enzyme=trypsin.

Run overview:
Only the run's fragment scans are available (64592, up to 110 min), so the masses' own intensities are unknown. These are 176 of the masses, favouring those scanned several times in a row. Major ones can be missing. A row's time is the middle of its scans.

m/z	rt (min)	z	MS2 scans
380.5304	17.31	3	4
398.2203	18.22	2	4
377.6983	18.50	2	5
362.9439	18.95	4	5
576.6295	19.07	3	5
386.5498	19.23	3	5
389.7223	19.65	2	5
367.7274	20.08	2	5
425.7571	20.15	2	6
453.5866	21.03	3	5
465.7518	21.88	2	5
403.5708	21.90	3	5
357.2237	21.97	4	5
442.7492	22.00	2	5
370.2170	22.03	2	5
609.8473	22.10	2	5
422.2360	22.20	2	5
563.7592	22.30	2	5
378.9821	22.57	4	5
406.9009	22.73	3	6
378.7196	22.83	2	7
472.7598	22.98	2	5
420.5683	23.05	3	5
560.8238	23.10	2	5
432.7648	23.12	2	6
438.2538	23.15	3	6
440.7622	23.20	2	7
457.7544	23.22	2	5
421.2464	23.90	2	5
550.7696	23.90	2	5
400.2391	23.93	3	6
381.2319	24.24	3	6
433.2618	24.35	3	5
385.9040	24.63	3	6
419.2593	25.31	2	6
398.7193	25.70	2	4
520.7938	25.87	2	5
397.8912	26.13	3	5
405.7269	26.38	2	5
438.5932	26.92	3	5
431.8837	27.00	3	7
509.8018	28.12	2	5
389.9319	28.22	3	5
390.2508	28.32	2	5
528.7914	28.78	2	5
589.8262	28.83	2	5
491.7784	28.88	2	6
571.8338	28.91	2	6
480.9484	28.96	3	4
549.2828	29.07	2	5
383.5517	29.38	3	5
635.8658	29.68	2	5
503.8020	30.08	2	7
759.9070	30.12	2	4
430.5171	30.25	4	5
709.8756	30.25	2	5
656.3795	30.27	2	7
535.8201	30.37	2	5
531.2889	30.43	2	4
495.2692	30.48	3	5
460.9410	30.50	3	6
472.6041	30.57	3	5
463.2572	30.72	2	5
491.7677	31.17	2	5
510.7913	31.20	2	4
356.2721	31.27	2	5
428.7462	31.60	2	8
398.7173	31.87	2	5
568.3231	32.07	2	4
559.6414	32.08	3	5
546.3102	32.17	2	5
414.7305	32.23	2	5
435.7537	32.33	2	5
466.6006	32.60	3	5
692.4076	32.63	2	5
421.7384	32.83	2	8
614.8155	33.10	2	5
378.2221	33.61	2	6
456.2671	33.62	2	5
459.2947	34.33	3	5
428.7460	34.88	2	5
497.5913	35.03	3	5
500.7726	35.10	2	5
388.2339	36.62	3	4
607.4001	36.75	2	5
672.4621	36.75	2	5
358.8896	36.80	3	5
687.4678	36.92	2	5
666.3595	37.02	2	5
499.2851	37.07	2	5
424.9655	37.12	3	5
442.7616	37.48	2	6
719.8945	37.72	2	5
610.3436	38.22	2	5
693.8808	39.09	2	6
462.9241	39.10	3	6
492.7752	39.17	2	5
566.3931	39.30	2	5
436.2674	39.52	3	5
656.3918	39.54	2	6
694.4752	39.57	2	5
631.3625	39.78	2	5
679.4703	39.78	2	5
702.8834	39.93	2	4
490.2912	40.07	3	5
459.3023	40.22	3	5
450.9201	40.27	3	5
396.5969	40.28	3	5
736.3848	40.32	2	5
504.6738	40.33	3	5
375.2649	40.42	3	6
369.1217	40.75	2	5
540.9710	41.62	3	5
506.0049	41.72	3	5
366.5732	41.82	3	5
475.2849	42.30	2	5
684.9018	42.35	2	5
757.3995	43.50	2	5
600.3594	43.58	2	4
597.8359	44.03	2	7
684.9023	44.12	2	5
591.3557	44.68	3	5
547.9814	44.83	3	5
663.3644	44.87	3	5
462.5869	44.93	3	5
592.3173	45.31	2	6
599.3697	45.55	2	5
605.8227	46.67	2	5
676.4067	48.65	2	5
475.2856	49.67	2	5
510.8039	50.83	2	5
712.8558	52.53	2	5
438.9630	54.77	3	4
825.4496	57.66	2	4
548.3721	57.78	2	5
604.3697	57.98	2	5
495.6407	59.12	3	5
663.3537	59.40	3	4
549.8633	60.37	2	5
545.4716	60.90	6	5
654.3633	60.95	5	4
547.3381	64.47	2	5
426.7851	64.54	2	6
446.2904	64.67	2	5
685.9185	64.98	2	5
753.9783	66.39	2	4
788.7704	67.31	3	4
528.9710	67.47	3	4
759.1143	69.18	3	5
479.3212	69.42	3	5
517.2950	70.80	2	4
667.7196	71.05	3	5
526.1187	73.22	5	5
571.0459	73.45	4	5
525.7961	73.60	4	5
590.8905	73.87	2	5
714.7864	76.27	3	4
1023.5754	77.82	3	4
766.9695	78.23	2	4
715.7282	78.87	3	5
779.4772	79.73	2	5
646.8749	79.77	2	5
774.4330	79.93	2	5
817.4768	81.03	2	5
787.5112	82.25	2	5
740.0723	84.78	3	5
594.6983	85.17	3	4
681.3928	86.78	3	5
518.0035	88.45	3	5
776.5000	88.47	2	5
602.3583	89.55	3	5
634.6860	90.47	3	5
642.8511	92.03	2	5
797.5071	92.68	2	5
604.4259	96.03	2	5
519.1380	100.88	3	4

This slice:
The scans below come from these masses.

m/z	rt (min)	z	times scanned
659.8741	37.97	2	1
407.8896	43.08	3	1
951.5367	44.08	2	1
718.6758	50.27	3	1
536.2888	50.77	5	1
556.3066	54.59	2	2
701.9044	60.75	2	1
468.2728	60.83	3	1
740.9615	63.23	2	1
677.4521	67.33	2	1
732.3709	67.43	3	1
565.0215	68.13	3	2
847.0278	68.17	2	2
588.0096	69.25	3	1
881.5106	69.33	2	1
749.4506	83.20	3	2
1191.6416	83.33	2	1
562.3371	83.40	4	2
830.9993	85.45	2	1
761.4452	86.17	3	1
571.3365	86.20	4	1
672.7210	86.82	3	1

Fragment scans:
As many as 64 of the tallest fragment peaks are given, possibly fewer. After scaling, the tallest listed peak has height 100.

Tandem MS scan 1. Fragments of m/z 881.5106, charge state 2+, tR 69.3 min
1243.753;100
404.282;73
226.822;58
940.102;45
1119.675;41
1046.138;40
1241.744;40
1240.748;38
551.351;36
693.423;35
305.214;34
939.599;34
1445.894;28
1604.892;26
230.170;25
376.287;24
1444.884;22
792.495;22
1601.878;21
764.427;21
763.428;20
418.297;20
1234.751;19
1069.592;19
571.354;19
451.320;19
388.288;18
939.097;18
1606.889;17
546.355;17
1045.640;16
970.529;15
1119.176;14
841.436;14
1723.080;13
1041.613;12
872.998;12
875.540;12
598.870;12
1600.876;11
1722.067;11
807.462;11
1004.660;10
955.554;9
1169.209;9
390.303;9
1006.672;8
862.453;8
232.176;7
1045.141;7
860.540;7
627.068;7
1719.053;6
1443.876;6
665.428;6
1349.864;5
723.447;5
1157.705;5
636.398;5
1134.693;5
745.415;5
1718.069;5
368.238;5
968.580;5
Proposed peptide: (tmtpro)-LQFVYNGGQK(tmtpro)
Est. probability: 99%
Fragment matches:
1243.753;100 (n/a)
404.282;73 (n/a)
226.822;58 (n/a)
940.102;45 (n/a)
1119.675;41 (n/a)
1046.138;40 (n/a)
1241.744;40 (n/a)
1240.748;38 (n/a)
551.351;36 (n/a)
693.423;35 (b3)
305.214;34 (cleaved tag)
939.599;34 (n/a)
1445.894;28 (n/a)
1604.892;26 (n/a)
230.170;25 (n/a)
376.287;24 (n/a)
1444.884;22 (n/a)
792.495;22 (b4)
1601.878;21 (n/a)
764.427;21 (n/a)
763.428;20 (n/a)
418.297;20 (b1)
1234.751;19 (n/a)
1069.592;19 (b6)
571.354;19 (n/a)
451.320;19 (y1)
388.288;18 (n/a)
939.097;18 (n/a)
1606.889;17 (n/a)
546.355;17 (b2)
1045.640;16 (n/a)
970.529;15 (y6)
1119.176;14 (n/a)
841.436;14 (n/a)
1723.080;13 (n/a)
1041.613;12 (n/a)
872.998;12 (prec-NH3++)
875.540;12 (n/a)
598.870;12 (n/a)
1600.876;11 (n/a)
1722.067;11 (n/a)
807.462;11 (y5)
1004.660;10 (n/a)
955.554;9 (b5)
1169.209;9 (n/a)
390.303;9 (a1)
1006.672;8 (n/a)
862.453;8 (n/a)
232.176;7 (n/a)
1045.141;7 (n/a)
860.540;7 (n/a)
627.068;7 (n/a)
1719.053;6 (n/a)
1443.876;6 (n/a)
665.428;6 (a3)
1349.864;5 (n/a)
723.447;5 (n/a)
1157.705;5 (n/a)
636.398;5 (y3)
1134.693;5 (n/a)
745.415;5 (n/a)
1718.069;5 (n/a)
368.238;5 (n/a)
968.580;5 (n/a)

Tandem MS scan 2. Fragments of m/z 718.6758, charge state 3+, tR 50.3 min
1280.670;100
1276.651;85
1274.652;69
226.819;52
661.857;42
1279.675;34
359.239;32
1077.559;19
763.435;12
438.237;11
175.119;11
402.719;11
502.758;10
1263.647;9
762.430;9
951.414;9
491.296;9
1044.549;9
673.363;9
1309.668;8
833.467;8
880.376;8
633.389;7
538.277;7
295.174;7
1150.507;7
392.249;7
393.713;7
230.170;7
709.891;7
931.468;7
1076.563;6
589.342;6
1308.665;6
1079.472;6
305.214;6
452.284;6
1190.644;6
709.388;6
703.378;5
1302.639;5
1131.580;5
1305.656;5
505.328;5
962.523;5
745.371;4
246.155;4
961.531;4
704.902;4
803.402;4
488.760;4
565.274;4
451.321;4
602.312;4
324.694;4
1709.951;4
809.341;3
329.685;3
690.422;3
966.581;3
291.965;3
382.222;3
Proposed peptide: (tmtpro)-FHSQAEAQAAEDEFNR
Est. probability: 99%
Fragment matches:
1280.670;100 (n/a)
1276.651;85 (n/a)
1274.652;69 (b9)
226.819;52 (n/a)
661.857;42 (n/a)
1279.675;34 (n/a)
359.239;32 (n/a)
1077.559;19 (n/a)
763.435;12 (n/a)
438.237;11 (b5++)
175.119;11 (y1)
402.719;11 (b4++)
502.758;10 (b6++)
1263.647;9 (n/a)
762.430;9 (n/a)
951.414;9 (y8)
491.296;9 (n/a)
1044.549;9 (n/a)
673.363;9 (n/a)
1309.668;8 (n/a)
833.467;8 (n/a)
880.376;8 (y7)
633.389;7 (n/a)
538.277;7 (b7++)
295.174;7 (b2++)
1150.507;7 (y10)
392.249;7 (n/a)
393.713;7 (b4-H2O++)
230.170;7 (n/a)
709.891;7 (n/a)
931.468;7 (n/a)
1076.563;6 (n/a)
589.342;6 (b2)
1308.665;6 (n/a)
1079.472;6 (y9)
305.214;6 (cleaved tag)
452.284;6 (b1)
1190.644;6 (n/a)
709.388;6 (n/a)
703.378;5 (n/a)
1302.639;5 (n/a)
1131.580;5 (n/a)
1305.656;5 (n/a)
505.328;5 (n/a)
962.523;5 (n/a)
745.371;4 (n/a)
246.155;4 (n/a)
961.531;4 (n/a)
704.902;4 (n/a)
803.402;4 (n/a)
488.760;4 (n/a)
565.274;4 (y4)
451.321;4 (n/a)
602.312;4 (b8++)
324.694;4 (n/a)
1709.951;4 (n/a)
809.341;3 (y6)
329.685;3 (b3-H2O++)
690.422;3 (n/a)
966.581;3 (n/a)
291.965;3 (n/a)
382.222;3 (n/a)

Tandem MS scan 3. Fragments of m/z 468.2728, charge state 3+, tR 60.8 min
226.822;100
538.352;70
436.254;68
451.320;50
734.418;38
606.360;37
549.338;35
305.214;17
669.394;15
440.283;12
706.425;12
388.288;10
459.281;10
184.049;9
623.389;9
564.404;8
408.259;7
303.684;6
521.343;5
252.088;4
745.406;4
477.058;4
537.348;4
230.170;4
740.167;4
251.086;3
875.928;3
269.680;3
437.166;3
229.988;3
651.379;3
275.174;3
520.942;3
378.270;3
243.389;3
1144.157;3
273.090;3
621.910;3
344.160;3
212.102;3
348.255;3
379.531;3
Proposed peptide: (tmtpro)-MLGQMSK(tmtpro)
Est. probability: 99%
Fragment matches:
226.822;100 (n/a)
538.352;70 (y2)
436.254;68 (b1)
451.320;50 (y1)
734.418;38 (b4)
606.360;37 (b3)
549.338;35 (b2)
305.214;17 (cleaved tag)
669.394;15 (y3)
440.283;12 (n/a)
706.425;12 (a4)
388.288;10 (n/a)
459.281;10 (n/a)
184.049;9 (n/a)
623.389;9 (n/a)
564.404;8 (n/a)
408.259;7 (a1)
303.684;6 (n/a)
521.343;5 (a2)
252.088;4 (n/a)
745.406;4 (n/a)
477.058;4 (n/a)
537.348;4 (n/a)
230.170;4 (n/a)
740.167;4 (n/a)
251.086;3 (n/a)
875.928;3 (n/a)
269.680;3 (y2++)
437.166;3 (n/a)
229.988;3 (n/a)
651.379;3 (y3-H2O)
275.174;3 (n/a)
520.942;3 (n/a)
378.270;3 (n/a)
243.389;3 (n/a)
1144.157;3 (n/a)
273.090;3 (n/a)
621.910;3 (n/a)
344.160;3 (n/a)
212.102;3 (n/a)
348.255;3 (n/a)
379.531;3 (n/a)

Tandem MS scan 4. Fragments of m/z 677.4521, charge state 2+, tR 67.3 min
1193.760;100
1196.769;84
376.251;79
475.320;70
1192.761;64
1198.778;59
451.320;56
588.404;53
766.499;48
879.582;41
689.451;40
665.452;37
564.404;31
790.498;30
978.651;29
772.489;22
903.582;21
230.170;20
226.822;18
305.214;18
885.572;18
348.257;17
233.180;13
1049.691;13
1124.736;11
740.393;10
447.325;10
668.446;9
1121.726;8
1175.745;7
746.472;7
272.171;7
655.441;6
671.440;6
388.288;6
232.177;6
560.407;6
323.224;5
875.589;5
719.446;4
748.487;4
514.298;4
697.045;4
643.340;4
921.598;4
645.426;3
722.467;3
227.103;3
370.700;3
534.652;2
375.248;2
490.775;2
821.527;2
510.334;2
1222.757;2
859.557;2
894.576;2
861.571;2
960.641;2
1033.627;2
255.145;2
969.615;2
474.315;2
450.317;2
Proposed peptide: (tmtpro)-AVLTTLK(tmtpro)
Est. probability: 99%
Fragment matches:
1193.760;100 (n/a)
1196.769;84 (n/a)
376.251;79 (b1)
475.320;70 (b2)
1192.761;64 (n/a)
1198.778;59 (n/a)
451.320;56 (y1)
588.404;53 (b3)
766.499;48 (y4)
879.582;41 (y5)
689.451;40 (b4)
665.452;37 (y3)
564.404;31 (y2)
790.498;30 (b5)
978.651;29 (y6)
772.489;22 (b5-H2O)
903.582;21 (b6)
230.170;20 (n/a)
226.822;18 (n/a)
305.214;18 (cleaved tag)
885.572;18 (b6-H2O)
348.257;17 (a1)
233.180;13 (n/a)
1049.691;13 (n/a)
1124.736;11 (n/a)
740.393;10 (n/a)
447.325;10 (a2)
668.446;9 (prec-H2O++)
1121.726;8 (n/a)
1175.745;7 (n/a)
746.472;7 (n/a)
272.171;7 (n/a)
655.441;6 (n/a)
671.440;6 (b4-H2O)
388.288;6 (n/a)
232.177;6 (n/a)
560.407;6 (a3)
323.224;5 (n/a)
875.589;5 (a6)
719.446;4 (n/a)
748.487;4 (y4-H2O)
514.298;4 (n/a)
697.045;4 (n/a)
643.340;4 (n/a)
921.598;4 (n/a)
645.426;3 (n/a)
722.467;3 (n/a)
227.103;3 (n/a)
370.700;3 (n/a)
534.652;2 (n/a)
375.248;2 (n/a)
490.775;2 (n/a)
821.527;2 (n/a)
510.334;2 (n/a)
1222.757;2 (n/a)
859.557;2 (n/a)
894.576;2 (n/a)
861.571;2 (y5-H2O)
960.641;2 (y6-H2O)
1033.627;2 (n/a)
255.145;2 (n/a)
969.615;2 (n/a)
474.315;2 (n/a)
450.317;2 (n/a)

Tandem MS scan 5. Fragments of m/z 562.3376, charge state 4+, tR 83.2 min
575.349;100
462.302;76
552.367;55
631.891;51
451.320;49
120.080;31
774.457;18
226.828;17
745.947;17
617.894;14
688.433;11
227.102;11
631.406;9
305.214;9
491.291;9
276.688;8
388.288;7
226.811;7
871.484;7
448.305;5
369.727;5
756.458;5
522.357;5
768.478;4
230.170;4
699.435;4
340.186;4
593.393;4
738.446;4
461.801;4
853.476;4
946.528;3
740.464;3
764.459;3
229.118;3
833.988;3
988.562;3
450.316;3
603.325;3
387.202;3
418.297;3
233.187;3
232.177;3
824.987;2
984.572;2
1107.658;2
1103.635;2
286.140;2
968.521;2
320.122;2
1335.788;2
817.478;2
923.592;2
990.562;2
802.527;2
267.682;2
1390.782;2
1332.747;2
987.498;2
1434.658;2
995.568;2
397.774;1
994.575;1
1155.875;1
Proposed peptide: (tmtpro)-WK(tmtpro)PEILDGFTK(tmtpro)
Est. probability: 99%
Fragment matches:
575.349;100 (b4++)
462.302;76 (b2++)
552.367;55 (y2)
631.891;51 (b5++)
451.320;49 (y1)
120.080;31 (immonium F)
774.457;18 (b8++)
226.828;17 (n/a)
745.947;17 (b7++)
617.894;14 (n/a)
688.433;11 (b6++)
227.102;11 (PE internal)
631.406;9 (n/a)
305.214;9 (cleaved tag)
491.291;9 (b1)
276.688;8 (y2++)
388.288;7 (n/a)
226.811;7 (n/a)
871.484;7 (y5)
448.305;5 (n/a)
369.727;5 (y4-H2O++)
756.458;5 (y4)
522.357;5 (n/a)
768.478;4 (n/a)
230.170;4 (n/a)
699.435;4 (y3)
340.186;4 (PEI internal)
593.393;4 (n/a)
738.446;4 (y4-H2O)
461.801;4 (n/a)
853.476;4 (y5-H2O)
946.528;3 (n/a)
740.464;3 (n/a)
764.459;3 (n/a)
229.118;3 (LD internal)
833.988;3 (n/a)
988.562;3 (n/a)
450.316;3 (n/a)
603.325;3 (n/a)
387.202;3 (n/a)
418.297;3 (n/a)
233.187;3 (n/a)
232.177;3 (n/a)
824.987;2 (n/a)
984.572;2 (y6)
1107.658;2 (n/a)
1103.635;2 (n/a)
286.140;2 (LDG internal)
968.521;2 (n/a)
320.122;2 (DGF internal)
1335.788;2 (n/a)
817.478;2 (n/a)
923.592;2 (b2)
990.562;2 (n/a)
802.527;2 (n/a)
267.682;2 (y2-H2O++)
1390.782;2 (n/a)
1332.747;2 (n/a)
987.498;2 (n/a)
1434.658;2 (n/a)
995.568;2 (n/a)
397.774;1 (n/a)
994.575;1 (n/a)
1155.875;1 (n/a)
Probable co-eluting peptide: (tmtpro)-LVNWEFAAK(tmtpro), 3+, precursor 562.67. Ions: y2 522.36, y3 593.39, b3 631.41, y4 740.46, b5 946.53

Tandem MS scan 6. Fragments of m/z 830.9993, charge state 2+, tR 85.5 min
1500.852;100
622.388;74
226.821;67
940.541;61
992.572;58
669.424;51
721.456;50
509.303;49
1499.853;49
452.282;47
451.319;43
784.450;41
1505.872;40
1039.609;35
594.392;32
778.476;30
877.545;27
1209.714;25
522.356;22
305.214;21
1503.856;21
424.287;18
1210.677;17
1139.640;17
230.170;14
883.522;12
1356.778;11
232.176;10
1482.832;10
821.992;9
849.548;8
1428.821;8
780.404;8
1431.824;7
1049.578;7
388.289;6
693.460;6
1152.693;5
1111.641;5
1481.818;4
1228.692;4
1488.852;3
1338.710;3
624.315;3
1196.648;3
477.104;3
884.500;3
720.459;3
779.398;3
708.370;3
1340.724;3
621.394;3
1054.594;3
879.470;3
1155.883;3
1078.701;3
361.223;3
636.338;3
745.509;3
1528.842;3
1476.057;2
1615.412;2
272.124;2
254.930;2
Proposed peptide: (tmtpro)-FGIVGVDFAK(tmtpro)
Est. probability: 99%
Fragment matches:
1500.852;100 (n/a)
622.388;74 (b3)
226.821;67 (n/a)
940.541;61 (y6)
992.572;58 (b7)
669.424;51 (y3)
721.456;50 (b4)
509.303;49 (b2)
1499.853;49 (n/a)
452.282;47 (b1)
451.319;43 (y1)
784.450;41 (y4)
1505.872;40 (n/a)
1039.609;35 (y7)
594.392;32 (a3)
778.476;30 (b5)
877.545;27 (b6)
1209.714;25 (y9)
522.356;22 (y2)
305.214;21 (cleaved tag)
1503.856;21 (n/a)
424.287;18 (a1)
1210.677;17 (b9)
1139.640;17 (b8)
230.170;14 (n/a)
883.522;12 (y5)
1356.778;11 (n/a)
232.176;10 (n/a)
1482.832;10 (n/a)
821.992;9 (prec-H2O++)
849.548;8 (a6)
1428.821;8 (n/a)
780.404;8 (n/a)
1431.824;7 (n/a)
1049.578;7 (n/a)
388.289;6 (n/a)
693.460;6 (a4)
1152.693;5 (y8)
1111.641;5 (a8)
1481.818;4 (n/a)
1228.692;4 (n/a)
1488.852;3 (n/a)
1338.710;3 (n/a)
624.315;3 (n/a)
1196.648;3 (n/a)
477.104;3 (n/a)
884.500;3 (n/a)
720.459;3 (n/a)
779.398;3 (n/a)
708.370;3 (n/a)
1340.724;3 (n/a)
621.394;3 (n/a)
1054.594;3 (n/a)
879.470;3 (n/a)
1155.883;3 (n/a)
1078.701;3 (n/a)
361.223;3 (n/a)
636.338;3 (n/a)
745.509;3 (n/a)
1528.842;3 (n/a)
1476.057;2 (n/a)
1615.412;2 (n/a)
272.124;2 (GVD internal)
254.930;2 (n/a)

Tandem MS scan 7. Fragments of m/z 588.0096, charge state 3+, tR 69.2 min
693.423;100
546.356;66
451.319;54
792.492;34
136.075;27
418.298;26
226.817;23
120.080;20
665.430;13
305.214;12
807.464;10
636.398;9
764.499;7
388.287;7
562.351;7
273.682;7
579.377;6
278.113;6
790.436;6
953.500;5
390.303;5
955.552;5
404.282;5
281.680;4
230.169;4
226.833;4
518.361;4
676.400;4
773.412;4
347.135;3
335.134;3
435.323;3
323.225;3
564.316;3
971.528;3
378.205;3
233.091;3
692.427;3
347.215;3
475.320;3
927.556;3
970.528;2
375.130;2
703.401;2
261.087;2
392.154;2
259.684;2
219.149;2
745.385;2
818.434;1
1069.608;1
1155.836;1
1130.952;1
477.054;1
Same neutral mass as scan 1, at another charge and at about the same time. The peaks in common include that scan's b3, b4, b5, b6, y1, y3, y5 and y6.
Proposed peptide: (tmtpro)-LQFVYNGGQK(tmtpro)
Est. probability: 99%
Fragment matches:
693.423;100 (b3)
546.356;66 (b2)
451.319;54 (y1)
792.492;34 (b4)
136.075;27 (immonium Y)
418.298;26 (b1)
226.817;23 (n/a)
120.080;20 (immonium F)
665.430;13 (a3)
305.214;12 (cleaved tag)
807.464;10 (y5)
636.398;9 (y3)
764.499;7 (a4)
388.287;7 (n/a)
562.351;7 (y2-NH3)
273.682;7 (n/a)
579.377;6 (y2)
278.113;6 (YN internal)
790.436;6 (y5-NH3)
953.500;5 (y6-NH3)
390.303;5 (a1)
955.552;5 (b5)
404.282;5 (n/a)
281.680;4 (y2-NH3++)
230.169;4 (n/a)
226.833;4 (n/a)
518.361;4 (a2)
676.400;4 (b3-NH3)
773.412;4 (n/a)
347.135;3 (n/a)
335.134;3 (YNG internal)
435.323;3 (n/a)
323.225;3 (n/a)
564.316;3 (n/a)
971.528;3 (n/a)
378.205;3 (n/a)
233.091;3 (n/a)
692.427;3 (n/a)
347.215;3 (y4++)
475.320;3 (n/a)
927.556;3 (a5)
970.528;2 (y6)
375.130;2 (n/a)
703.401;2 (n/a)
261.087;2 (n/a)
392.154;2 (YNGG internal)
259.684;2 (n/a)
219.149;2 (n/a)
745.385;2 (n/a)
818.434;1 (n/a)
1069.608;1 (b6)
1155.836;1 (n/a)
1130.952;1 (n/a)
477.054;1 (n/a)

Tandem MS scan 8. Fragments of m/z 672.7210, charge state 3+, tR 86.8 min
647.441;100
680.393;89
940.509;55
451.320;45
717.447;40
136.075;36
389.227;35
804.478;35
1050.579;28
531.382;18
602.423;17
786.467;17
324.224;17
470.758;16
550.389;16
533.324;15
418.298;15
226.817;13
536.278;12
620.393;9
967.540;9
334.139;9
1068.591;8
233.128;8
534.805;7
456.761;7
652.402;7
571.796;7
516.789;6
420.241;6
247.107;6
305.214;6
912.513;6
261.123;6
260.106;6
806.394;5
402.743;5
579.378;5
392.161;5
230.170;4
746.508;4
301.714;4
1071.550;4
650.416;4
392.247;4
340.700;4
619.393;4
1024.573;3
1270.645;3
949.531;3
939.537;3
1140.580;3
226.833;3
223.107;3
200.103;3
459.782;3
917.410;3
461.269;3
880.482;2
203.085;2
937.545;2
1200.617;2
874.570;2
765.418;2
Proposed peptide: (tmtpro)-DLFPYMAGAVPVK(tmtpro)
Est. probability: 99%
Fragment matches:
647.441;100 (y3)
680.393;89 (b3)
940.509;55 (b5)
451.320;45 (y1)
717.447;40 (n/a)
136.075;36 (immonium Y)
389.227;35 (n/a)
804.478;35 (n/a)
1050.579;28 (n/a)
531.382;18 (n/a)
602.423;17 (n/a)
786.467;17 (n/a)
324.224;17 (y3++)
470.758;16 (n/a)
550.389;16 (y2)
533.324;15 (b2)
418.298;15 (n/a)
226.817;13 (n/a)
536.278;12 (n/a)
620.393;9 (n/a)
967.540;9 (n/a)
334.139;9 (n/a)
1068.591;8 (n/a)
233.128;8 (PY-CO internal)
534.805;7 (n/a)
456.761;7 (n/a)
652.402;7 (a3)
571.796;7 (n/a)
516.789;6 (n/a)
420.241;6 (b1)
247.107;6 (n/a)
305.214;6 (cleaved tag)
912.513;6 (a5)
261.123;6 (PY internal)
260.106;6 (MAG internal)
806.394;5 (n/a)
402.743;5 (n/a)
579.378;5 (n/a)
392.161;5 (PYM internal)
230.170;4 (n/a)
746.508;4 (y4)
301.714;4 (n/a)
1071.550;4 (b6)
650.416;4 (n/a)
392.247;4 (a1)
340.700;4 (n/a)
619.393;4 (n/a)
1024.573;3 (n/a)
1270.645;3 (b9)
949.531;3 (n/a)
939.537;3 (n/a)
1140.580;3 (n/a)
226.833;3 (n/a)
223.107;3 (n/a)
200.103;3 (AGA internal)
459.782;3 (n/a)
917.410;3 (n/a)
461.269;3 (n/a)
880.482;2 (n/a)
203.085;2 (MA internal)
937.545;2 (n/a)
1200.617;2 (n/a)
874.570;2 (y6)
765.418;2 (n/a)

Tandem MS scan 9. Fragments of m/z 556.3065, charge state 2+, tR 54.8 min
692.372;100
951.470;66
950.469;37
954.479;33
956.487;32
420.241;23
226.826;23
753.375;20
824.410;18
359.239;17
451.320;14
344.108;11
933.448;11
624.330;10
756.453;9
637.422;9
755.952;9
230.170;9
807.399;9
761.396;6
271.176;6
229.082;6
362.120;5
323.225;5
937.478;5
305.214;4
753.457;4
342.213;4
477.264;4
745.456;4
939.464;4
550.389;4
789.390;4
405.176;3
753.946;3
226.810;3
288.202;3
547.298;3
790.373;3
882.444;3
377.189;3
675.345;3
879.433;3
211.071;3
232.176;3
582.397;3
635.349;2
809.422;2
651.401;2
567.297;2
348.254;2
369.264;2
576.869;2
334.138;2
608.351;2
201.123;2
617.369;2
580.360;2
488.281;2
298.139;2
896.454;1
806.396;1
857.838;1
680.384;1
Proposed peptide: (tmtpro)-N(deam)GFEALR
Est. probability: 99%
Fragment matches:
692.372;100 (y6)
951.470;66 (n/a)
950.469;37 (n/a)
954.479;33 (n/a)
956.487;32 (n/a)
420.241;23 (b1)
226.826;23 (n/a)
753.375;20 (b4)
824.410;18 (b5)
359.239;17 (y3)
451.320;14 (n/a)
344.108;11 (n/a)
933.448;11 (n/a)
624.330;10 (b3)
756.453;9 (n/a)
637.422;9 (n/a)
755.952;9 (n/a)
230.170;9 (n/a)
807.399;9 (n/a)
761.396;6 (n/a)
271.176;6 (y2-NH3)
229.082;6 (n/a)
362.120;5 (n/a)
323.225;5 (n/a)
937.478;5 (n/a)
305.214;4 (cleaved tag)
753.457;4 (n/a)
342.213;4 (y3-NH3)
477.264;4 (b2)
745.456;4 (n/a)
939.464;4 (n/a)
550.389;4 (n/a)
789.390;4 (n/a)
405.176;3 (GFEA internal)
753.946;3 (n/a)
226.810;3 (n/a)
288.202;3 (y2)
547.298;3 (prec-H2O++)
790.373;3 (n/a)
882.444;3 (n/a)
377.189;3 (n/a)
675.345;3 (y6-NH3)
879.433;3 (n/a)
211.071;3 (n/a)
232.176;3 (n/a)
582.397;3 (n/a)
635.349;2 (y5)
809.422;2 (n/a)
651.401;2 (n/a)
567.297;2 (n/a)
348.254;2 (n/a)
369.264;2 (n/a)
576.869;2 (n/a)
334.138;2 (GFE internal)
608.351;2 (n/a)
201.123;2 (n/a)
617.369;2 (n/a)
580.360;2 (n/a)
488.281;2 (y4)
298.139;2 (n/a)
896.454;1 (n/a)
806.396;1 (b5-H2O)
857.838;1 (n/a)
680.384;1 (n/a)

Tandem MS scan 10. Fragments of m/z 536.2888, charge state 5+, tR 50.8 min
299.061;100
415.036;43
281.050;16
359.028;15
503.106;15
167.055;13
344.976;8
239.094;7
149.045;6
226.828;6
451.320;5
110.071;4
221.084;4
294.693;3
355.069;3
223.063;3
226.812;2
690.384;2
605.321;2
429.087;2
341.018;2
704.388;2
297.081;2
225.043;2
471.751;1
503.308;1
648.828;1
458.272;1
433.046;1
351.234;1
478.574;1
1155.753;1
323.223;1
Proposed peptide: (tmtpro)-EGNVHTPQEHVSIEDLHK(tmtpro)
Est. probability: 90%
Fragment matches:
299.061;100 (n/a)
415.036;43 (n/a)
281.050;16 (n/a)
359.028;15 (n/a)
503.106;15 (n/a)
167.055;13 (n/a)
344.976;8 (n/a)
239.094;7 (n/a)
149.045;6 (n/a)
226.828;6 (n/a)
451.320;5 (y1)
110.071;4 (immonium H)
221.084;4 (n/a)
294.693;3 (y2++)
355.069;3 (n/a)
223.063;3 (n/a)
226.812;2 (n/a)
690.384;2 (n/a)
605.321;2 (b3)
429.087;2 (n/a)
341.018;2 (n/a)
704.388;2 (b4)
297.081;2 (n/a)
225.043;2 (n/a)
471.751;1 (b6++)
503.308;1 (n/a)
648.828;1 (b9++)
458.272;1 (n/a)
433.046;1 (n/a)
351.234;1 (y3++)
478.574;1 (b10+++)
1155.753;1 (n/a)
323.223;1 (n/a)

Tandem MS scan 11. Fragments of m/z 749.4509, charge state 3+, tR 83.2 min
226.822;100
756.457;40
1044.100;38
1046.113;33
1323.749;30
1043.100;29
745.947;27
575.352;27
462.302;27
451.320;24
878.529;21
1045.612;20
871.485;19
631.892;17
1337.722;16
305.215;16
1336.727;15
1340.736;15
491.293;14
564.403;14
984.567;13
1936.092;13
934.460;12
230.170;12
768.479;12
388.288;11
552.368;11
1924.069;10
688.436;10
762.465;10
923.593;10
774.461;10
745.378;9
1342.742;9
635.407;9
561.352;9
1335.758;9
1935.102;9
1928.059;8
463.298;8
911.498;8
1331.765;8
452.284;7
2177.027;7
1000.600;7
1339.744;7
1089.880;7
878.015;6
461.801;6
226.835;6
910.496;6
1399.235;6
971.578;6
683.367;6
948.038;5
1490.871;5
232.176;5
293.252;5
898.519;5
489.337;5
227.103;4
The same neutral mass as scan 5, in a different charge state and at about the same time. Recurring here: that scan's b6++, b7++, b8++, y1, y2, y4, y5 and y6.
Proposed peptide: (tmtpro)-WK(tmtpro)PEILDGFTK(tmtpro)
Est. probability: 99%
Fragment matches:
226.822;100 (n/a)
756.457;40 (y4)
1044.100;38 (n/a)
1046.113;33 (n/a)
1323.749;30 (y9)
1043.100;29 (n/a)
745.947;27 (b7++)
575.352;27 (b4++)
462.302;27 (b2++)
451.320;24 (y1)
878.529;21 (y10++)
1045.612;20 (n/a)
871.485;19 (y5)
631.892;17 (b5++)
1337.722;16 (n/a)
305.215;16 (cleaved tag)
1336.727;15 (n/a)
1340.736;15 (n/a)
491.293;14 (b1)
564.403;14 (n/a)
984.567;13 (y6)
1936.092;13 (n/a)
934.460;12 (n/a)
230.170;12 (n/a)
768.479;12 (n/a)
388.288;11 (n/a)
552.368;11 (y2)
1924.069;10 (n/a)
688.436;10 (b6++)
762.465;10 (n/a)
923.593;10 (b2)
774.461;10 (b8++)
745.378;9 (n/a)
1342.742;9 (n/a)
635.407;9 (n/a)
561.352;9 (n/a)
1335.758;9 (n/a)
1935.102;9 (n/a)
1928.059;8 (n/a)
463.298;8 (a1)
911.498;8 (n/a)
1331.765;8 (n/a)
452.284;7 (n/a)
2177.027;7 (n/a)
1000.600;7 (n/a)
1339.744;7 (n/a)
1089.880;7 (n/a)
878.015;6 (n/a)
461.801;6 (n/a)
226.835;6 (n/a)
910.496;6 (n/a)
1399.235;6 (n/a)
971.578;6 (n/a)
683.367;6 (n/a)
948.038;5 (n/a)
1490.871;5 (n/a)
232.176;5 (n/a)
293.252;5 (n/a)
898.519;5 (b10++)
489.337;5 (n/a)
227.103;4 (n/a)

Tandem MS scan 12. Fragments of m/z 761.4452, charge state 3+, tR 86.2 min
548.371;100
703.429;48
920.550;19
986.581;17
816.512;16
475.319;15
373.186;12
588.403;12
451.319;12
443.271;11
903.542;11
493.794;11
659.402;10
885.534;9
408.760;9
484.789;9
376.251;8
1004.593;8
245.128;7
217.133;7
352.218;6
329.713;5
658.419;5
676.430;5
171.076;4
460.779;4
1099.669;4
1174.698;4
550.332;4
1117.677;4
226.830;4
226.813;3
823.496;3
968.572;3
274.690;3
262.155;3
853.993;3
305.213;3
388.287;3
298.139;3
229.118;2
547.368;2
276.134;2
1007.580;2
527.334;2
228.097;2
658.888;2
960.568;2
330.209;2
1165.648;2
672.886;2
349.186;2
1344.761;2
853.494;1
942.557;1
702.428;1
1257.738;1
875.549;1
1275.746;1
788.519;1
Proposed peptide: (tmtpro)-AVIDLSTLGTSPFQPK(tmtpro)
Est. probability: 99%
Fragment matches:
548.371;100 (y2)
703.429;48 (b4)
920.550;19 (y5)
986.581;17 (b7-H2O)
816.512;16 (b5)
475.319;15 (b2)
373.186;12 (PFQ internal)
588.403;12 (b3)
451.319;12 (y1)
443.271;11 (n/a)
903.542;11 (b6)
493.794;11 (n/a)
659.402;10 (y3-NH3)
885.534;9 (b6-H2O)
408.760;9 (n/a)
484.789;9 (n/a)
376.251;8 (b1)
1004.593;8 (b7)
245.128;7 (PF internal)
217.133;7 (PF-CO internal)
352.218;6 (n/a)
329.713;5 (n/a)
658.419;5 (y3-H2O)
676.430;5 (y3)
171.076;4 (n/a)
460.779;4 (y5++)
1099.669;4 (b8-H2O)
1174.698;4 (b9)
550.332;4 (n/a)
1117.677;4 (b8)
226.830;4 (n/a)
226.813;3 (n/a)
823.496;3 (y4)
968.572;3 (n/a)
274.690;3 (y2++)
262.155;3 (n/a)
853.993;3 (n/a)
305.213;3 (cleaved tag)
388.287;3 (n/a)
298.139;3 (n/a)
229.118;2 (ID internal)
547.368;2 (n/a)
276.134;2 (FQ internal)
1007.580;2 (y6)
527.334;2 (n/a)
228.097;2 (n/a)
658.888;2 (n/a)
960.568;2 (n/a)
330.209;2 (y3-NH3++)
1165.648;2 (y8)
672.886;2 (n/a)
349.186;2 (n/a)
1344.761;2 (b11-H2O)
853.494;1 (n/a)
942.557;1 (n/a)
702.428;1 (n/a)
1257.738;1 (b10-H2O)
875.549;1 (a6)
1275.746;1 (b10)
788.519;1 (a5)

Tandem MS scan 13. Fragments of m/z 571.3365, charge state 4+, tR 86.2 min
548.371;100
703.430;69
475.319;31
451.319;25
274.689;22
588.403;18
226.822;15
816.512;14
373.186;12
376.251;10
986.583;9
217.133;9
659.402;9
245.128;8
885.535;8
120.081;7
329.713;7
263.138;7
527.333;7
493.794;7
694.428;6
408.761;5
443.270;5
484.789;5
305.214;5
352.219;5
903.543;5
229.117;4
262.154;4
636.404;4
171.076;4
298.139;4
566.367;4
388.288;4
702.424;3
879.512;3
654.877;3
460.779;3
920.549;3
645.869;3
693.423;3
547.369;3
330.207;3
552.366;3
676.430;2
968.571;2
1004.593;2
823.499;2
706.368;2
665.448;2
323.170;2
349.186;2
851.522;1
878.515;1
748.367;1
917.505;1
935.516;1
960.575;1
Same neutral mass as scan 12, in a different charge state and at about the same time. Recurring here: that scan's b7, y1, y2, y2++, y3, y4, y5 and y5++.
Proposed peptide: (tmtpro)-AVIDLSTLGTSPFQPK(tmtpro)
Est. probability: 99%
Fragment matches:
548.371;100 (y2)
703.430;69 (b4)
475.319;31 (b2)
451.319;25 (y1)
274.689;22 (y2++)
588.403;18 (b3)
226.822;15 (n/a)
816.512;14 (b5)
373.186;12 (PFQ internal)
376.251;10 (b1)
986.583;9 (b7-H2O)
217.133;9 (PF-CO internal)
659.402;9 (y3-NH3)
245.128;8 (PF internal)
885.535;8 (b6-H2O)
120.081;7 (immonium F)
329.713;7 (n/a)
263.138;7 (n/a)
527.333;7 (n/a)
493.794;7 (n/a)
694.428;6 (n/a)
408.761;5 (n/a)
443.270;5 (n/a)
484.789;5 (n/a)
305.214;5 (cleaved tag)
352.219;5 (n/a)
903.543;5 (b6)
229.117;4 (ID internal)
262.154;4 (n/a)
636.404;4 (n/a)
171.076;4 (n/a)
298.139;4 (n/a)
566.367;4 (n/a)
388.288;4 (n/a)
702.424;3 (n/a)
879.512;3 (n/a)
654.877;3 (n/a)
460.779;3 (y5++)
920.549;3 (y5)
645.869;3 (n/a)
693.423;3 (n/a)
547.369;3 (n/a)
330.207;3 (y3-NH3++)
552.366;3 (n/a)
676.430;2 (y3)
968.571;2 (n/a)
1004.593;2 (b7)
823.499;2 (y4)
706.368;2 (n/a)
665.448;2 (n/a)
323.170;2 (n/a)
349.186;2 (n/a)
851.522;1 (n/a)
878.515;1 (n/a)
748.367;1 (n/a)
917.505;1 (n/a)
935.516;1 (n/a)
960.575;1 (n/a)

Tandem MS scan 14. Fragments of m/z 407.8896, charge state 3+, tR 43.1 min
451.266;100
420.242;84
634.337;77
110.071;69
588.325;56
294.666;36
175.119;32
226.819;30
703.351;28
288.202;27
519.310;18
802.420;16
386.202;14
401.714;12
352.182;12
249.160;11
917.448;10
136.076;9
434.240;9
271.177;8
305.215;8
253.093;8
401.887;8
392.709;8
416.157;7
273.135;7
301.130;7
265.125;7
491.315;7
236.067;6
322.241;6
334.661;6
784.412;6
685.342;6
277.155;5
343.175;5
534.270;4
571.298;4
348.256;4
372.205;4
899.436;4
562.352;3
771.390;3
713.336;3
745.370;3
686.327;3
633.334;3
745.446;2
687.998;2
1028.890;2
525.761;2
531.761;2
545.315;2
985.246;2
Proposed peptide: (tmtpro)-DVDHYIR
Est. probability: 99%
Fragment matches:
451.266;100 (y3)
420.242;84 (b1)
634.337;77 (b3)
110.071;69 (immonium H)
588.325;56 (y4)
294.666;36 (y4++)
175.119;32 (y1)
226.819;30 (n/a)
703.351;28 (y5)
288.202;27 (y2)
519.310;18 (b2)
802.420;16 (y6)
386.202;14 (b4++)
401.714;12 (y6++)
352.182;12 (y5++)
249.160;11 (YI-CO internal)
917.448;10 (n/a)
136.076;9 (immonium Y)
434.240;9 (y3-NH3)
271.177;8 (y2-NH3)
305.215;8 (cleaved tag)
253.093;8 (DH internal)
401.887;8 (prec-H2O+++)
392.709;8 (y6-H2O++)
416.157;7 (DHY internal)
273.135;7 (HY-CO internal)
301.130;7 (HY internal)
265.125;7 (n/a)
491.315;7 (a2)
236.067;6 (n/a)
322.241;6 (n/a)
334.661;6 (n/a)
784.412;6 (y6-H2O)
685.342;6 (y5-H2O)
277.155;5 (YI internal)
343.175;5 (y5-H2O++)
534.270;4 (n/a)
571.298;4 (y4-NH3)
348.256;4 (n/a)
372.205;4 (n/a)
899.436;4 (n/a)
562.352;3 (n/a)
771.390;3 (b4)
713.336;3 (n/a)
745.370;3 (n/a)
686.327;3 (y5-NH3)
633.334;3 (n/a)
745.446;2 (n/a)
687.998;2 (n/a)
1028.890;2 (n/a)
525.761;2 (n/a)
531.761;2 (n/a)
545.315;2 (n/a)
985.246;2 (n/a)

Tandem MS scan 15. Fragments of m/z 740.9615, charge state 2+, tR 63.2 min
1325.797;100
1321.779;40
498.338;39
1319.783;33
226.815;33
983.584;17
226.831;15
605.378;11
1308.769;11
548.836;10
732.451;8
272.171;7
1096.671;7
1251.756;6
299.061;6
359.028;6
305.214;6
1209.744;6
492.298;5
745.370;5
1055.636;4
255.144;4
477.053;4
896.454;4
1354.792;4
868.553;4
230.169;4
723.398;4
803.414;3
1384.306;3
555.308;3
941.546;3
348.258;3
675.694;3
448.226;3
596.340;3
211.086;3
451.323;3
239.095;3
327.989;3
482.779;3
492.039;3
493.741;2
Proposed peptide: (tmtpro)-MK(tmtpro)DLIPR
Est. probability: 75%
Other candidates: something unlisted (prob. 25%)
Fragment matches:
1325.797;100 (n/a)
1321.779;40 (n/a)
498.338;39 (y4)
1319.783;33 (n/a)
226.815;33 (n/a)
983.584;17 (b3)
226.831;15 (n/a)
605.378;11 (b5++)
1308.769;11 (n/a)
548.836;10 (b4++)
732.451;8 (prec-NH3++)
272.171;7 (y2)
1096.671;7 (b4)
1251.756;6 (n/a)
299.061;6 (n/a)
359.028;6 (n/a)
305.214;6 (cleaved tag)
1209.744;6 (b5)
492.298;5 (n/a)
745.370;5 (n/a)
1055.636;4 (n/a)
255.144;4 (y2-NH3)
477.053;4 (n/a)
896.454;4 (n/a)
1354.792;4 (n/a)
868.553;4 (b2)
230.169;4 (n/a)
723.398;4 (n/a)
803.414;3 (n/a)
1384.306;3 (n/a)
555.308;3 (n/a)
941.546;3 (n/a)
348.258;3 (n/a)
675.694;3 (n/a)
448.226;3 (n/a)
596.340;3 (y5-NH3)
211.086;3 (n/a)
451.323;3 (n/a)
239.095;3 (n/a)
327.989;3 (n/a)
482.779;3 (n/a)
492.039;3 (n/a)
493.741;2 (n/a)

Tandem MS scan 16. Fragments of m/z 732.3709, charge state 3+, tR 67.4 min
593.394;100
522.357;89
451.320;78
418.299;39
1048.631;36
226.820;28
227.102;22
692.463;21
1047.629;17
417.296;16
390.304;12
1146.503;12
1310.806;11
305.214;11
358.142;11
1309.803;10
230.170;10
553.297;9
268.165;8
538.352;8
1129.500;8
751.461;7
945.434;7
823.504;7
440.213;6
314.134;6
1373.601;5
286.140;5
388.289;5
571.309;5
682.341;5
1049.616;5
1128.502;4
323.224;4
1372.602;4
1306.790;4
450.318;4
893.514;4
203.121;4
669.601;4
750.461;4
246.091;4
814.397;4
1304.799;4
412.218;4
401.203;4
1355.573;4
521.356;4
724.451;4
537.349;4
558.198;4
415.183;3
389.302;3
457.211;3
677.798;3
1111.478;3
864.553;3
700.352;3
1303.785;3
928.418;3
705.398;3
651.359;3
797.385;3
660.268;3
Proposed peptide: ATIDGLENMNSPEMVAAK(tmtpro)
Est. probability: 99%
Fragment matches:
593.394;100 (y3)
522.357;89 (y2)
451.320;78 (y1)
418.299;39 (n/a)
1048.631;36 (n/a)
226.820;28 (n/a)
227.102;22 (PE internal)
692.463;21 (y4)
1047.629;17 (n/a)
417.296;16 (n/a)
390.304;12 (n/a)
1146.503;12 (b11)
1310.806;11 (n/a)
305.214;11 (cleaved tag)
358.142;11 (PEM internal)
1309.803;10 (n/a)
230.170;10 (n/a)
553.297;9 (b6-H2O)
268.165;8 (b3-H2O)
538.352;8 (n/a)
1129.500;8 (n/a)
751.461;7 (n/a)
945.434;7 (b9)
823.504;7 (y5)
440.213;6 (b5-H2O)
314.134;6 (SPE internal)
1373.601;5 (b13 iso1)
286.140;5 (IDG internal)
388.289;5 (n/a)
571.309;5 (b6)
682.341;5 (b7-H2O)
1049.616;5 (n/a)
1128.502;4 (b11-H2O)
323.224;4 (n/a)
1372.602;4 (b13)
1306.790;4 (n/a)
450.318;4 (n/a)
893.514;4 (n/a)
203.121;4 (n/a)
669.601;4 (n/a)
750.461;4 (n/a)
246.091;4 (NM internal)
814.397;4 (b8)
1304.799;4 (n/a)
412.218;4 (n/a)
401.203;4 (b4)
1355.573;4 (b13-NH3)
521.356;4 (n/a)
724.451;4 (n/a)
537.349;4 (n/a)
558.198;4 (n/a)
415.183;3 (DGLE internal)
389.302;3 (n/a)
457.211;3 (PEMV internal)
677.798;3 (n/a)
1111.478;3 (n/a)
864.553;3 (n/a)
700.352;3 (b7)
1303.785;3 (n/a)
928.418;3 (n/a)
705.398;3 (n/a)
651.359;3 (n/a)
797.385;3 (n/a)
660.268;3 (n/a)

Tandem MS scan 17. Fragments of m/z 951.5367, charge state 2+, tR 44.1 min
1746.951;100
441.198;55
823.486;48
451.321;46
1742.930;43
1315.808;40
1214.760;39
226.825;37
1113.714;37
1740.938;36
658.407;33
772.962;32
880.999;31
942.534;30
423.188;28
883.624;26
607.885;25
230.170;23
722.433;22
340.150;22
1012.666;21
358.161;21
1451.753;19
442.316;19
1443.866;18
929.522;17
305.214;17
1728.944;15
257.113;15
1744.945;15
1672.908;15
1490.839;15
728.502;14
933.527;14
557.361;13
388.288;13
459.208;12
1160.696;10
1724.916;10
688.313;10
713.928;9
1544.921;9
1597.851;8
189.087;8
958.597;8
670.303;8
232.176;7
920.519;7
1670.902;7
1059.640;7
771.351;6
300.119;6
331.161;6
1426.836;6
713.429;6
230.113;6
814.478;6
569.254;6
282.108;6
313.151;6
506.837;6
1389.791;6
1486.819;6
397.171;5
Proposed peptide: (ac)-VDTTQTTTEK(tmtpro)K(tmtpro)
Est. probability: 99%
Fragment matches:
1746.951;100 (n/a)
441.198;55 (b4-H2O)
823.486;48 (y9++)
451.321;46 (y1)
1742.930;43 (n/a)
1315.808;40 (y6)
1214.760;39 (y5)
226.825;37 (n/a)
1113.714;37 (y4)
1740.938;36 (n/a)
658.407;33 (y6++)
772.962;32 (y8++)
880.999;31 (y10++)
942.534;30 (prec-H2O++)
423.188;28 (n/a)
883.624;26 (y2)
607.885;25 (y5++)
230.170;23 (n/a)
722.433;22 (y7++)
340.150;22 (b3-H2O)
1012.666;21 (y3)
358.161;21 (b3)
1451.753;19 (b10)
442.316;19 (n/a)
1443.866;18 (y7)
929.522;17 (n/a)
305.214;17 (cleaved tag)
1728.944;15 (n/a)
257.113;15 (b2)
1744.945;15 (n/a)
1672.908;15 (n/a)
1490.839;15 (n/a)
728.502;14 (n/a)
933.527;14 (n/a)
557.361;13 (n/a)
388.288;13 (n/a)
459.208;12 (b4)
1160.696;10 (n/a)
1724.916;10 (n/a)
688.313;10 (b6)
713.928;9 (y7-NH3++)
1544.921;9 (y8)
1597.851;8 (n/a)
189.087;8 (n/a)
958.597;8 (n/a)
670.303;8 (b6-H2O)
232.176;7 (n/a)
920.519;7 (n/a)
1670.902;7 (n/a)
1059.640;7 (n/a)
771.351;6 (b7-H2O)
300.119;6 (n/a)
331.161;6 (TTQ internal)
1426.836;6 (y7-NH3)
713.429;6 (y7-H2O++)
230.113;6 (TQ internal)
814.478;6 (y9-H2O++)
569.254;6 (b5-H2O)
282.108;6 (n/a)
313.151;6 (TTQ-H2O internal)
506.837;6 (n/a)
1389.791;6 (n/a)
1486.819;6 (n/a)
397.171;5 (n/a)

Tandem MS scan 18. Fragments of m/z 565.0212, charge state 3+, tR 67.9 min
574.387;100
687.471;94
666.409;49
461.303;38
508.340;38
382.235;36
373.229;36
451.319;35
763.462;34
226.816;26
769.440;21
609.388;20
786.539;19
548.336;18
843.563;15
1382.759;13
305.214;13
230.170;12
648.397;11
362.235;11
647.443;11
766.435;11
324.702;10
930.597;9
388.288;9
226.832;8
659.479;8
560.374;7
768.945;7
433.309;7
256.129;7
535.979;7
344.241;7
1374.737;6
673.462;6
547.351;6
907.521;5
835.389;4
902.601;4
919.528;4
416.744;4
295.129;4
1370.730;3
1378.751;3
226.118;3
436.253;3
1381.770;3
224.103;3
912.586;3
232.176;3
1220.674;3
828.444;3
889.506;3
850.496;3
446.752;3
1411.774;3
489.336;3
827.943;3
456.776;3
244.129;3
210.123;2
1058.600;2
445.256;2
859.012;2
Proposed peptide: (tmtpro)-GVLLVGSPGTGK(tmtpro)
Est. probability: 99%
Fragment matches:
574.387;100 (b3)
687.471;94 (b4)
666.409;49 (y4)
461.303;38 (b2)
508.340;38 (y2)
382.235;36 (y5++)
373.229;36 (y5-H2O++)
451.319;35 (y1)
763.462;34 (y5)
226.816;26 (n/a)
769.440;21 (n/a)
609.388;20 (y3)
786.539;19 (b5)
548.336;18 (n/a)
843.563;15 (b6)
1382.759;13 (n/a)
305.214;13 (cleaved tag)
230.170;12 (n/a)
648.397;11 (y4-H2O)
362.235;11 (b1)
647.443;11 (n/a)
766.435;11 (n/a)
324.702;10 (y4-H2O++)
930.597;9 (b7)
388.288;9 (n/a)
226.832;8 (n/a)
659.479;8 (a4)
560.374;7 (n/a)
768.945;7 (n/a)
433.309;7 (a2)
256.129;7 (PGT internal)
535.979;7 (n/a)
344.241;7 (n/a)
1374.737;6 (n/a)
673.462;6 (n/a)
547.351;6 (n/a)
907.521;5 (y7)
835.389;4 (n/a)
902.601;4 (a7)
919.528;4 (n/a)
416.744;4 (y6-H2O++)
295.129;4 (n/a)
1370.730;3 (n/a)
1378.751;3 (n/a)
226.118;3 (VGS-H2O internal)
436.253;3 (n/a)
1381.770;3 (n/a)
224.103;3 (n/a)
912.586;3 (b7-H2O)
232.176;3 (n/a)
1220.674;3 (n/a)
828.444;3 (n/a)
889.506;3 (y7-H2O)
850.496;3 (y6)
446.752;3 (n/a)
1411.774;3 (n/a)
489.336;3 (n/a)
827.943;3 (n/a)
456.776;3 (n/a)
244.129;3 (VGS internal)
210.123;2 (n/a)
1058.600;2 (n/a)
445.256;2 (y7-H2O++)
859.012;2 (n/a)

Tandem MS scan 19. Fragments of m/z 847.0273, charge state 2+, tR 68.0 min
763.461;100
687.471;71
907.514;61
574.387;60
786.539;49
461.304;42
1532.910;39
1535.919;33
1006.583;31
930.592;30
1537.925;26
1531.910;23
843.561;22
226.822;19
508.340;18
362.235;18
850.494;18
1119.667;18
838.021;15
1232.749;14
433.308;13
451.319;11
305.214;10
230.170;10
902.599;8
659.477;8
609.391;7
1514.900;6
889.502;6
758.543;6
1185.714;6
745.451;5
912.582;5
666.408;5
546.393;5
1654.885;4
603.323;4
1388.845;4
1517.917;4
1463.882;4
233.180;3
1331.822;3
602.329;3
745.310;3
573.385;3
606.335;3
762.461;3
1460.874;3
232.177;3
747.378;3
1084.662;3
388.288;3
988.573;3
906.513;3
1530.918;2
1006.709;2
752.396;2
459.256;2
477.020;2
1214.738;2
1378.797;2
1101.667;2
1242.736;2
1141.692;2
Same neutral mass as scan 18, at another charge and at about the same time. Recurring here: scan 18's b7, y1, y2, y3, y4, y5, y6 and y7.
Proposed peptide: (tmtpro)-GVLLVGSPGTGK(tmtpro)
Est. probability: 99%
Fragment matches:
763.461;100 (y5)
687.471;71 (b4)
907.514;61 (y7)
574.387;60 (b3)
786.539;49 (b5)
461.304;42 (b2)
1532.910;39 (n/a)
1535.919;33 (n/a)
1006.583;31 (y8)
930.592;30 (b7)
1537.925;26 (n/a)
1531.910;23 (n/a)
843.561;22 (b6)
226.822;19 (n/a)
508.340;18 (y2)
362.235;18 (b1)
850.494;18 (y6)
1119.667;18 (y9)
838.021;15 (prec-H2O++)
1232.749;14 (y10)
433.308;13 (a2)
451.319;11 (y1)
305.214;10 (cleaved tag)
230.170;10 (n/a)
902.599;8 (a7)
659.477;8 (a4)
609.391;7 (y3)
1514.900;6 (n/a)
889.502;6 (y7-H2O)
758.543;6 (a5)
1185.714;6 (b10)
745.451;5 (y5-H2O)
912.582;5 (b7-H2O)
666.408;5 (y4)
546.393;5 (a3)
1654.885;4 (n/a)
603.323;4 (n/a)
1388.845;4 (n/a)
1517.917;4 (n/a)
1463.882;4 (n/a)
233.180;3 (n/a)
1331.822;3 (y11)
602.329;3 (n/a)
745.310;3 (n/a)
573.385;3 (n/a)
606.335;3 (n/a)
762.461;3 (n/a)
1460.874;3 (n/a)
232.177;3 (n/a)
747.378;3 (n/a)
1084.662;3 (b9)
388.288;3 (n/a)
988.573;3 (y8-H2O)
906.513;3 (n/a)
1530.918;2 (n/a)
1006.709;2 (n/a)
752.396;2 (n/a)
459.256;2 (n/a)
477.020;2 (n/a)
1214.738;2 (y10-H2O)
1378.797;2 (n/a)
1101.667;2 (y9-H2O)
1242.736;2 (b11)
1141.692;2 (n/a)

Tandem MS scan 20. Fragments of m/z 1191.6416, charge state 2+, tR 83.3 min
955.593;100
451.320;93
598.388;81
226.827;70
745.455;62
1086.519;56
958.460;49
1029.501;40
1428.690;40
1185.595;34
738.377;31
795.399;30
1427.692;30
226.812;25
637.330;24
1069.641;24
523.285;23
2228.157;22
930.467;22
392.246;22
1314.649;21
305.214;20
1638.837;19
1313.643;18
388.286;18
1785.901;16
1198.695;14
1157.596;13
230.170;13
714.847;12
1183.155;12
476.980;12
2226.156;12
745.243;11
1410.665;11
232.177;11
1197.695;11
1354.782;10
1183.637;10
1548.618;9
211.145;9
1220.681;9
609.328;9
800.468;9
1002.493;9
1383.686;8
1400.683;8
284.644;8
Proposed peptide: (tmtpro)-SMNTGYAGVQNPLFFK(tmtpro)
Est. probability: 99%
Fragment matches:
955.593;100 (y5)
451.320;93 (y1)
598.388;81 (y2)
226.827;70 (n/a)
745.455;62 (y3)
1086.519;56 (b8)
958.460;49 (b6)
1029.501;40 (b7)
1428.690;40 (b11 iso1)
1185.595;34 (b9)
738.377;31 (b4)
795.399;30 (b5)
1427.692;30 (b11)
226.812;25 (n/a)
637.330;24 (b3)
1069.641;24 (y6)
523.285;23 (b2)
2228.157;22 (n/a)
930.467;22 (a6)
392.246;22 (b1)
1314.649;21 (b10 iso1)
305.214;20 (cleaved tag)
1638.837;19 (n/a)
1313.643;18 (b10)
388.286;18 (n/a)
1785.901;16 (n/a)
1198.695;14 (y7 iso1)
1157.596;13 (a9)
230.170;13 (n/a)
714.847;12 (n/a)
1183.155;12 (n/a)
476.980;12 (n/a)
2226.156;12 (n/a)
745.243;11 (n/a)
1410.665;11 (b11-NH3)
232.177;11 (n/a)
1197.695;11 (y7)
1354.782;10 (n/a)
1183.637;10 (n/a)
1548.618;9 (n/a)
211.145;9 (PL internal)
1220.681;9 (n/a)
609.328;9 (n/a)
800.468;9 (n/a)
1002.493;9 (n/a)
1383.686;8 (n/a)
1400.683;8 (n/a)
284.644;8 (n/a)

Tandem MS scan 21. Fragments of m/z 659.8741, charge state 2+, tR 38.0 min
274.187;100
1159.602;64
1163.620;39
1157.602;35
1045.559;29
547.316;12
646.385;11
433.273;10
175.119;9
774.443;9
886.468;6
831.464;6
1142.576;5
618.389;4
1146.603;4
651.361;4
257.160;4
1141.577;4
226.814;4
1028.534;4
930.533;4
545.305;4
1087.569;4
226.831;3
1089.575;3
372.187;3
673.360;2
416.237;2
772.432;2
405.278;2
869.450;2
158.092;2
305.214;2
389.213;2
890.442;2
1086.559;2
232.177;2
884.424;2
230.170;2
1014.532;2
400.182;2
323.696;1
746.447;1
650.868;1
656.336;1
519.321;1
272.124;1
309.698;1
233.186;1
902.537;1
Proposed peptide: (tmtpro)-QNVQGVDVR
Est. probability: 99%
Fragment matches:
274.187;100 (y2)
1159.602;64 (n/a)
1163.620;39 (n/a)
1157.602;35 (n/a)
1045.559;29 (b7)
547.316;12 (b2)
646.385;11 (b3)
433.273;10 (b1)
175.119;9 (y1)
774.443;9 (b4)
886.468;6 (y8)
831.464;6 (b5)
1142.576;5 (n/a)
618.389;4 (a3)
1146.603;4 (n/a)
651.361;4 (prec-NH3++)
257.160;4 (y2-NH3)
1141.577;4 (n/a)
226.814;4 (n/a)
1028.534;4 (b7-NH3)
930.533;4 (b6)
545.305;4 (y5)
1087.569;4 (n/a)
226.831;3 (n/a)
1089.575;3 (n/a)
372.187;3 (y3-NH3)
673.360;2 (y6)
416.237;2 (n/a)
772.432;2 (y7)
405.278;2 (a1)
869.450;2 (y8-NH3)
158.092;2 (y1-NH3)
305.214;2 (cleaved tag)
389.213;2 (y3)
890.442;2 (n/a)
1086.559;2 (n/a)
232.177;2 (n/a)
884.424;2 (n/a)
230.170;2 (n/a)
1014.532;2 (n/a)
400.182;2 (QGVD internal)
323.696;1 (n/a)
746.447;1 (a4)
650.868;1 (prec-H2O++)
656.336;1 (y6-NH3)
519.321;1 (a2)
272.124;1 (GVD internal)
309.698;1 (n/a)
233.186;1 (n/a)
902.537;1 (a6)

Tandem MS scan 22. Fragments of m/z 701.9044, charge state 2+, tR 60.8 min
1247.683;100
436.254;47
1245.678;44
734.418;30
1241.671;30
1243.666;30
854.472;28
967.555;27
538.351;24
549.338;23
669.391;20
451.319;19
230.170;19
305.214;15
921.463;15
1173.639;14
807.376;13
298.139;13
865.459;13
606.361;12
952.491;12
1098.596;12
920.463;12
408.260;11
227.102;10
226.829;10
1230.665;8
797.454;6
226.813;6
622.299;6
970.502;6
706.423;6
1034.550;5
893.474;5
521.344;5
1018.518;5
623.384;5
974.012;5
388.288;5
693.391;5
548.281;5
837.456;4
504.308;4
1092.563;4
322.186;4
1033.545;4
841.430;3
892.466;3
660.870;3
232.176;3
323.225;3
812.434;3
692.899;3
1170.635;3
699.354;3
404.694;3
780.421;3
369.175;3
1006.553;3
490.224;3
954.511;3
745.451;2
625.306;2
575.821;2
Same neutral mass as scan 3, in a different charge state and at about the same time. Shared peaks include that scan's b1, b2, b3, b4, y1, y2 and y3.
Proposed peptide: (tmtpro)-MLGQMSK(tmtpro)
Est. probability: 99%
Fragment matches:
1247.683;100 (n/a)
436.254;47 (b1)
1245.678;44 (n/a)
734.418;30 (b4)
1241.671;30 (n/a)
1243.666;30 (n/a)
854.472;28 (y5)
967.555;27 (y6)
538.351;24 (y2)
549.338;23 (b2)
669.391;20 (y3)
451.319;19 (y1)
230.170;19 (n/a)
305.214;15 (cleaved tag)
921.463;15 (n/a)
1173.639;14 (n/a)
807.376;13 (n/a)
298.139;13 (n/a)
865.459;13 (b5)
606.361;12 (b3)
952.491;12 (b6)
1098.596;12 (n/a)
920.463;12 (n/a)
408.260;11 (a1)
227.102;10 (n/a)
226.829;10 (n/a)
1230.665;8 (n/a)
797.454;6 (y4)
226.813;6 (n/a)
622.299;6 (n/a)
970.502;6 (n/a)
706.423;6 (a4)
1034.550;5 (n/a)
893.474;5 (n/a)
521.344;5 (a2)
1018.518;5 (n/a)
623.384;5 (n/a)
974.012;5 (n/a)
388.288;5 (n/a)
693.391;5 (prec-NH3++)
548.281;5 (n/a)
837.456;4 (n/a)
504.308;4 (n/a)
1092.563;4 (n/a)
322.186;4 (n/a)
1033.545;4 (n/a)
841.430;3 (n/a)
892.466;3 (n/a)
660.870;3 (n/a)
232.176;3 (n/a)
323.225;3 (n/a)
812.434;3 (n/a)
692.899;3 (prec-H2O++)
1170.635;3 (n/a)
699.354;3 (n/a)
404.694;3 (n/a)
780.421;3 (y4-NH3)
369.175;3 (n/a)
1006.553;3 (n/a)
490.224;3 (n/a)
954.511;3 (n/a)
745.451;2 (n/a)
625.306;2 (n/a)
575.821;2 (n/a)

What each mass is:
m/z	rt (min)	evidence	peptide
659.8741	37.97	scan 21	(tmtpro)-QNVQGVDVR
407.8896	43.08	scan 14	(tmtpro)-DVDHYIR
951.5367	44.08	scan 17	(ac)-VDTTQTTTEK(tmtpro)K(tmtpro)
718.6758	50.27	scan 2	(tmtpro)-FHSQAEAQAAEDEFNR
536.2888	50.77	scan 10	(tmtpro)-EGNVHTPQEHVSIEDLHK(tmtpro)
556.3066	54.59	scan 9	(tmtpro)-N(deam)GFEALR
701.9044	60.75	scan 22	(tmtpro)-MLGQMSK(tmtpro)
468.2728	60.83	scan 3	(tmtpro)-MLGQMSK(tmtpro)
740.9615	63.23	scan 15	(tmtpro)-MK(tmtpro)DLIPR (uncertain)
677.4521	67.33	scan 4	(tmtpro)-AVLTTLK(tmtpro)
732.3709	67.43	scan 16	ATIDGLENMNSPEMVAAK(tmtpro)
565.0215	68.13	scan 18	(tmtpro)-GVLLVGSPGTGK(tmtpro)
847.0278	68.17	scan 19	(tmtpro)-GVLLVGSPGTGK(tmtpro)
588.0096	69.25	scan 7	(tmtpro)-LQFVYNGGQK(tmtpro)
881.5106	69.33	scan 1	(tmtpro)-LQFVYNGGQK(tmtpro)
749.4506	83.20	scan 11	(tmtpro)-WK(tmtpro)PEILDGFTK(tmtpro)
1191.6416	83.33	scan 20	(tmtpro)-SMNTGYAGVQNPLFFK(tmtpro)
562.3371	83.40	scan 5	(tmtpro)-WK(tmtpro)PEILDGFTK(tmtpro)
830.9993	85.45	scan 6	(tmtpro)-FGIVGVDFAK(tmtpro)
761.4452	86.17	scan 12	(tmtpro)-AVIDLSTLGTSPFQPK(tmtpro)
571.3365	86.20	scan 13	(tmtpro)-AVIDLSTLGTSPFQPK(tmtpro)
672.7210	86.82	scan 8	(tmtpro)-DLFPYMAGAVPVK(tmtpro)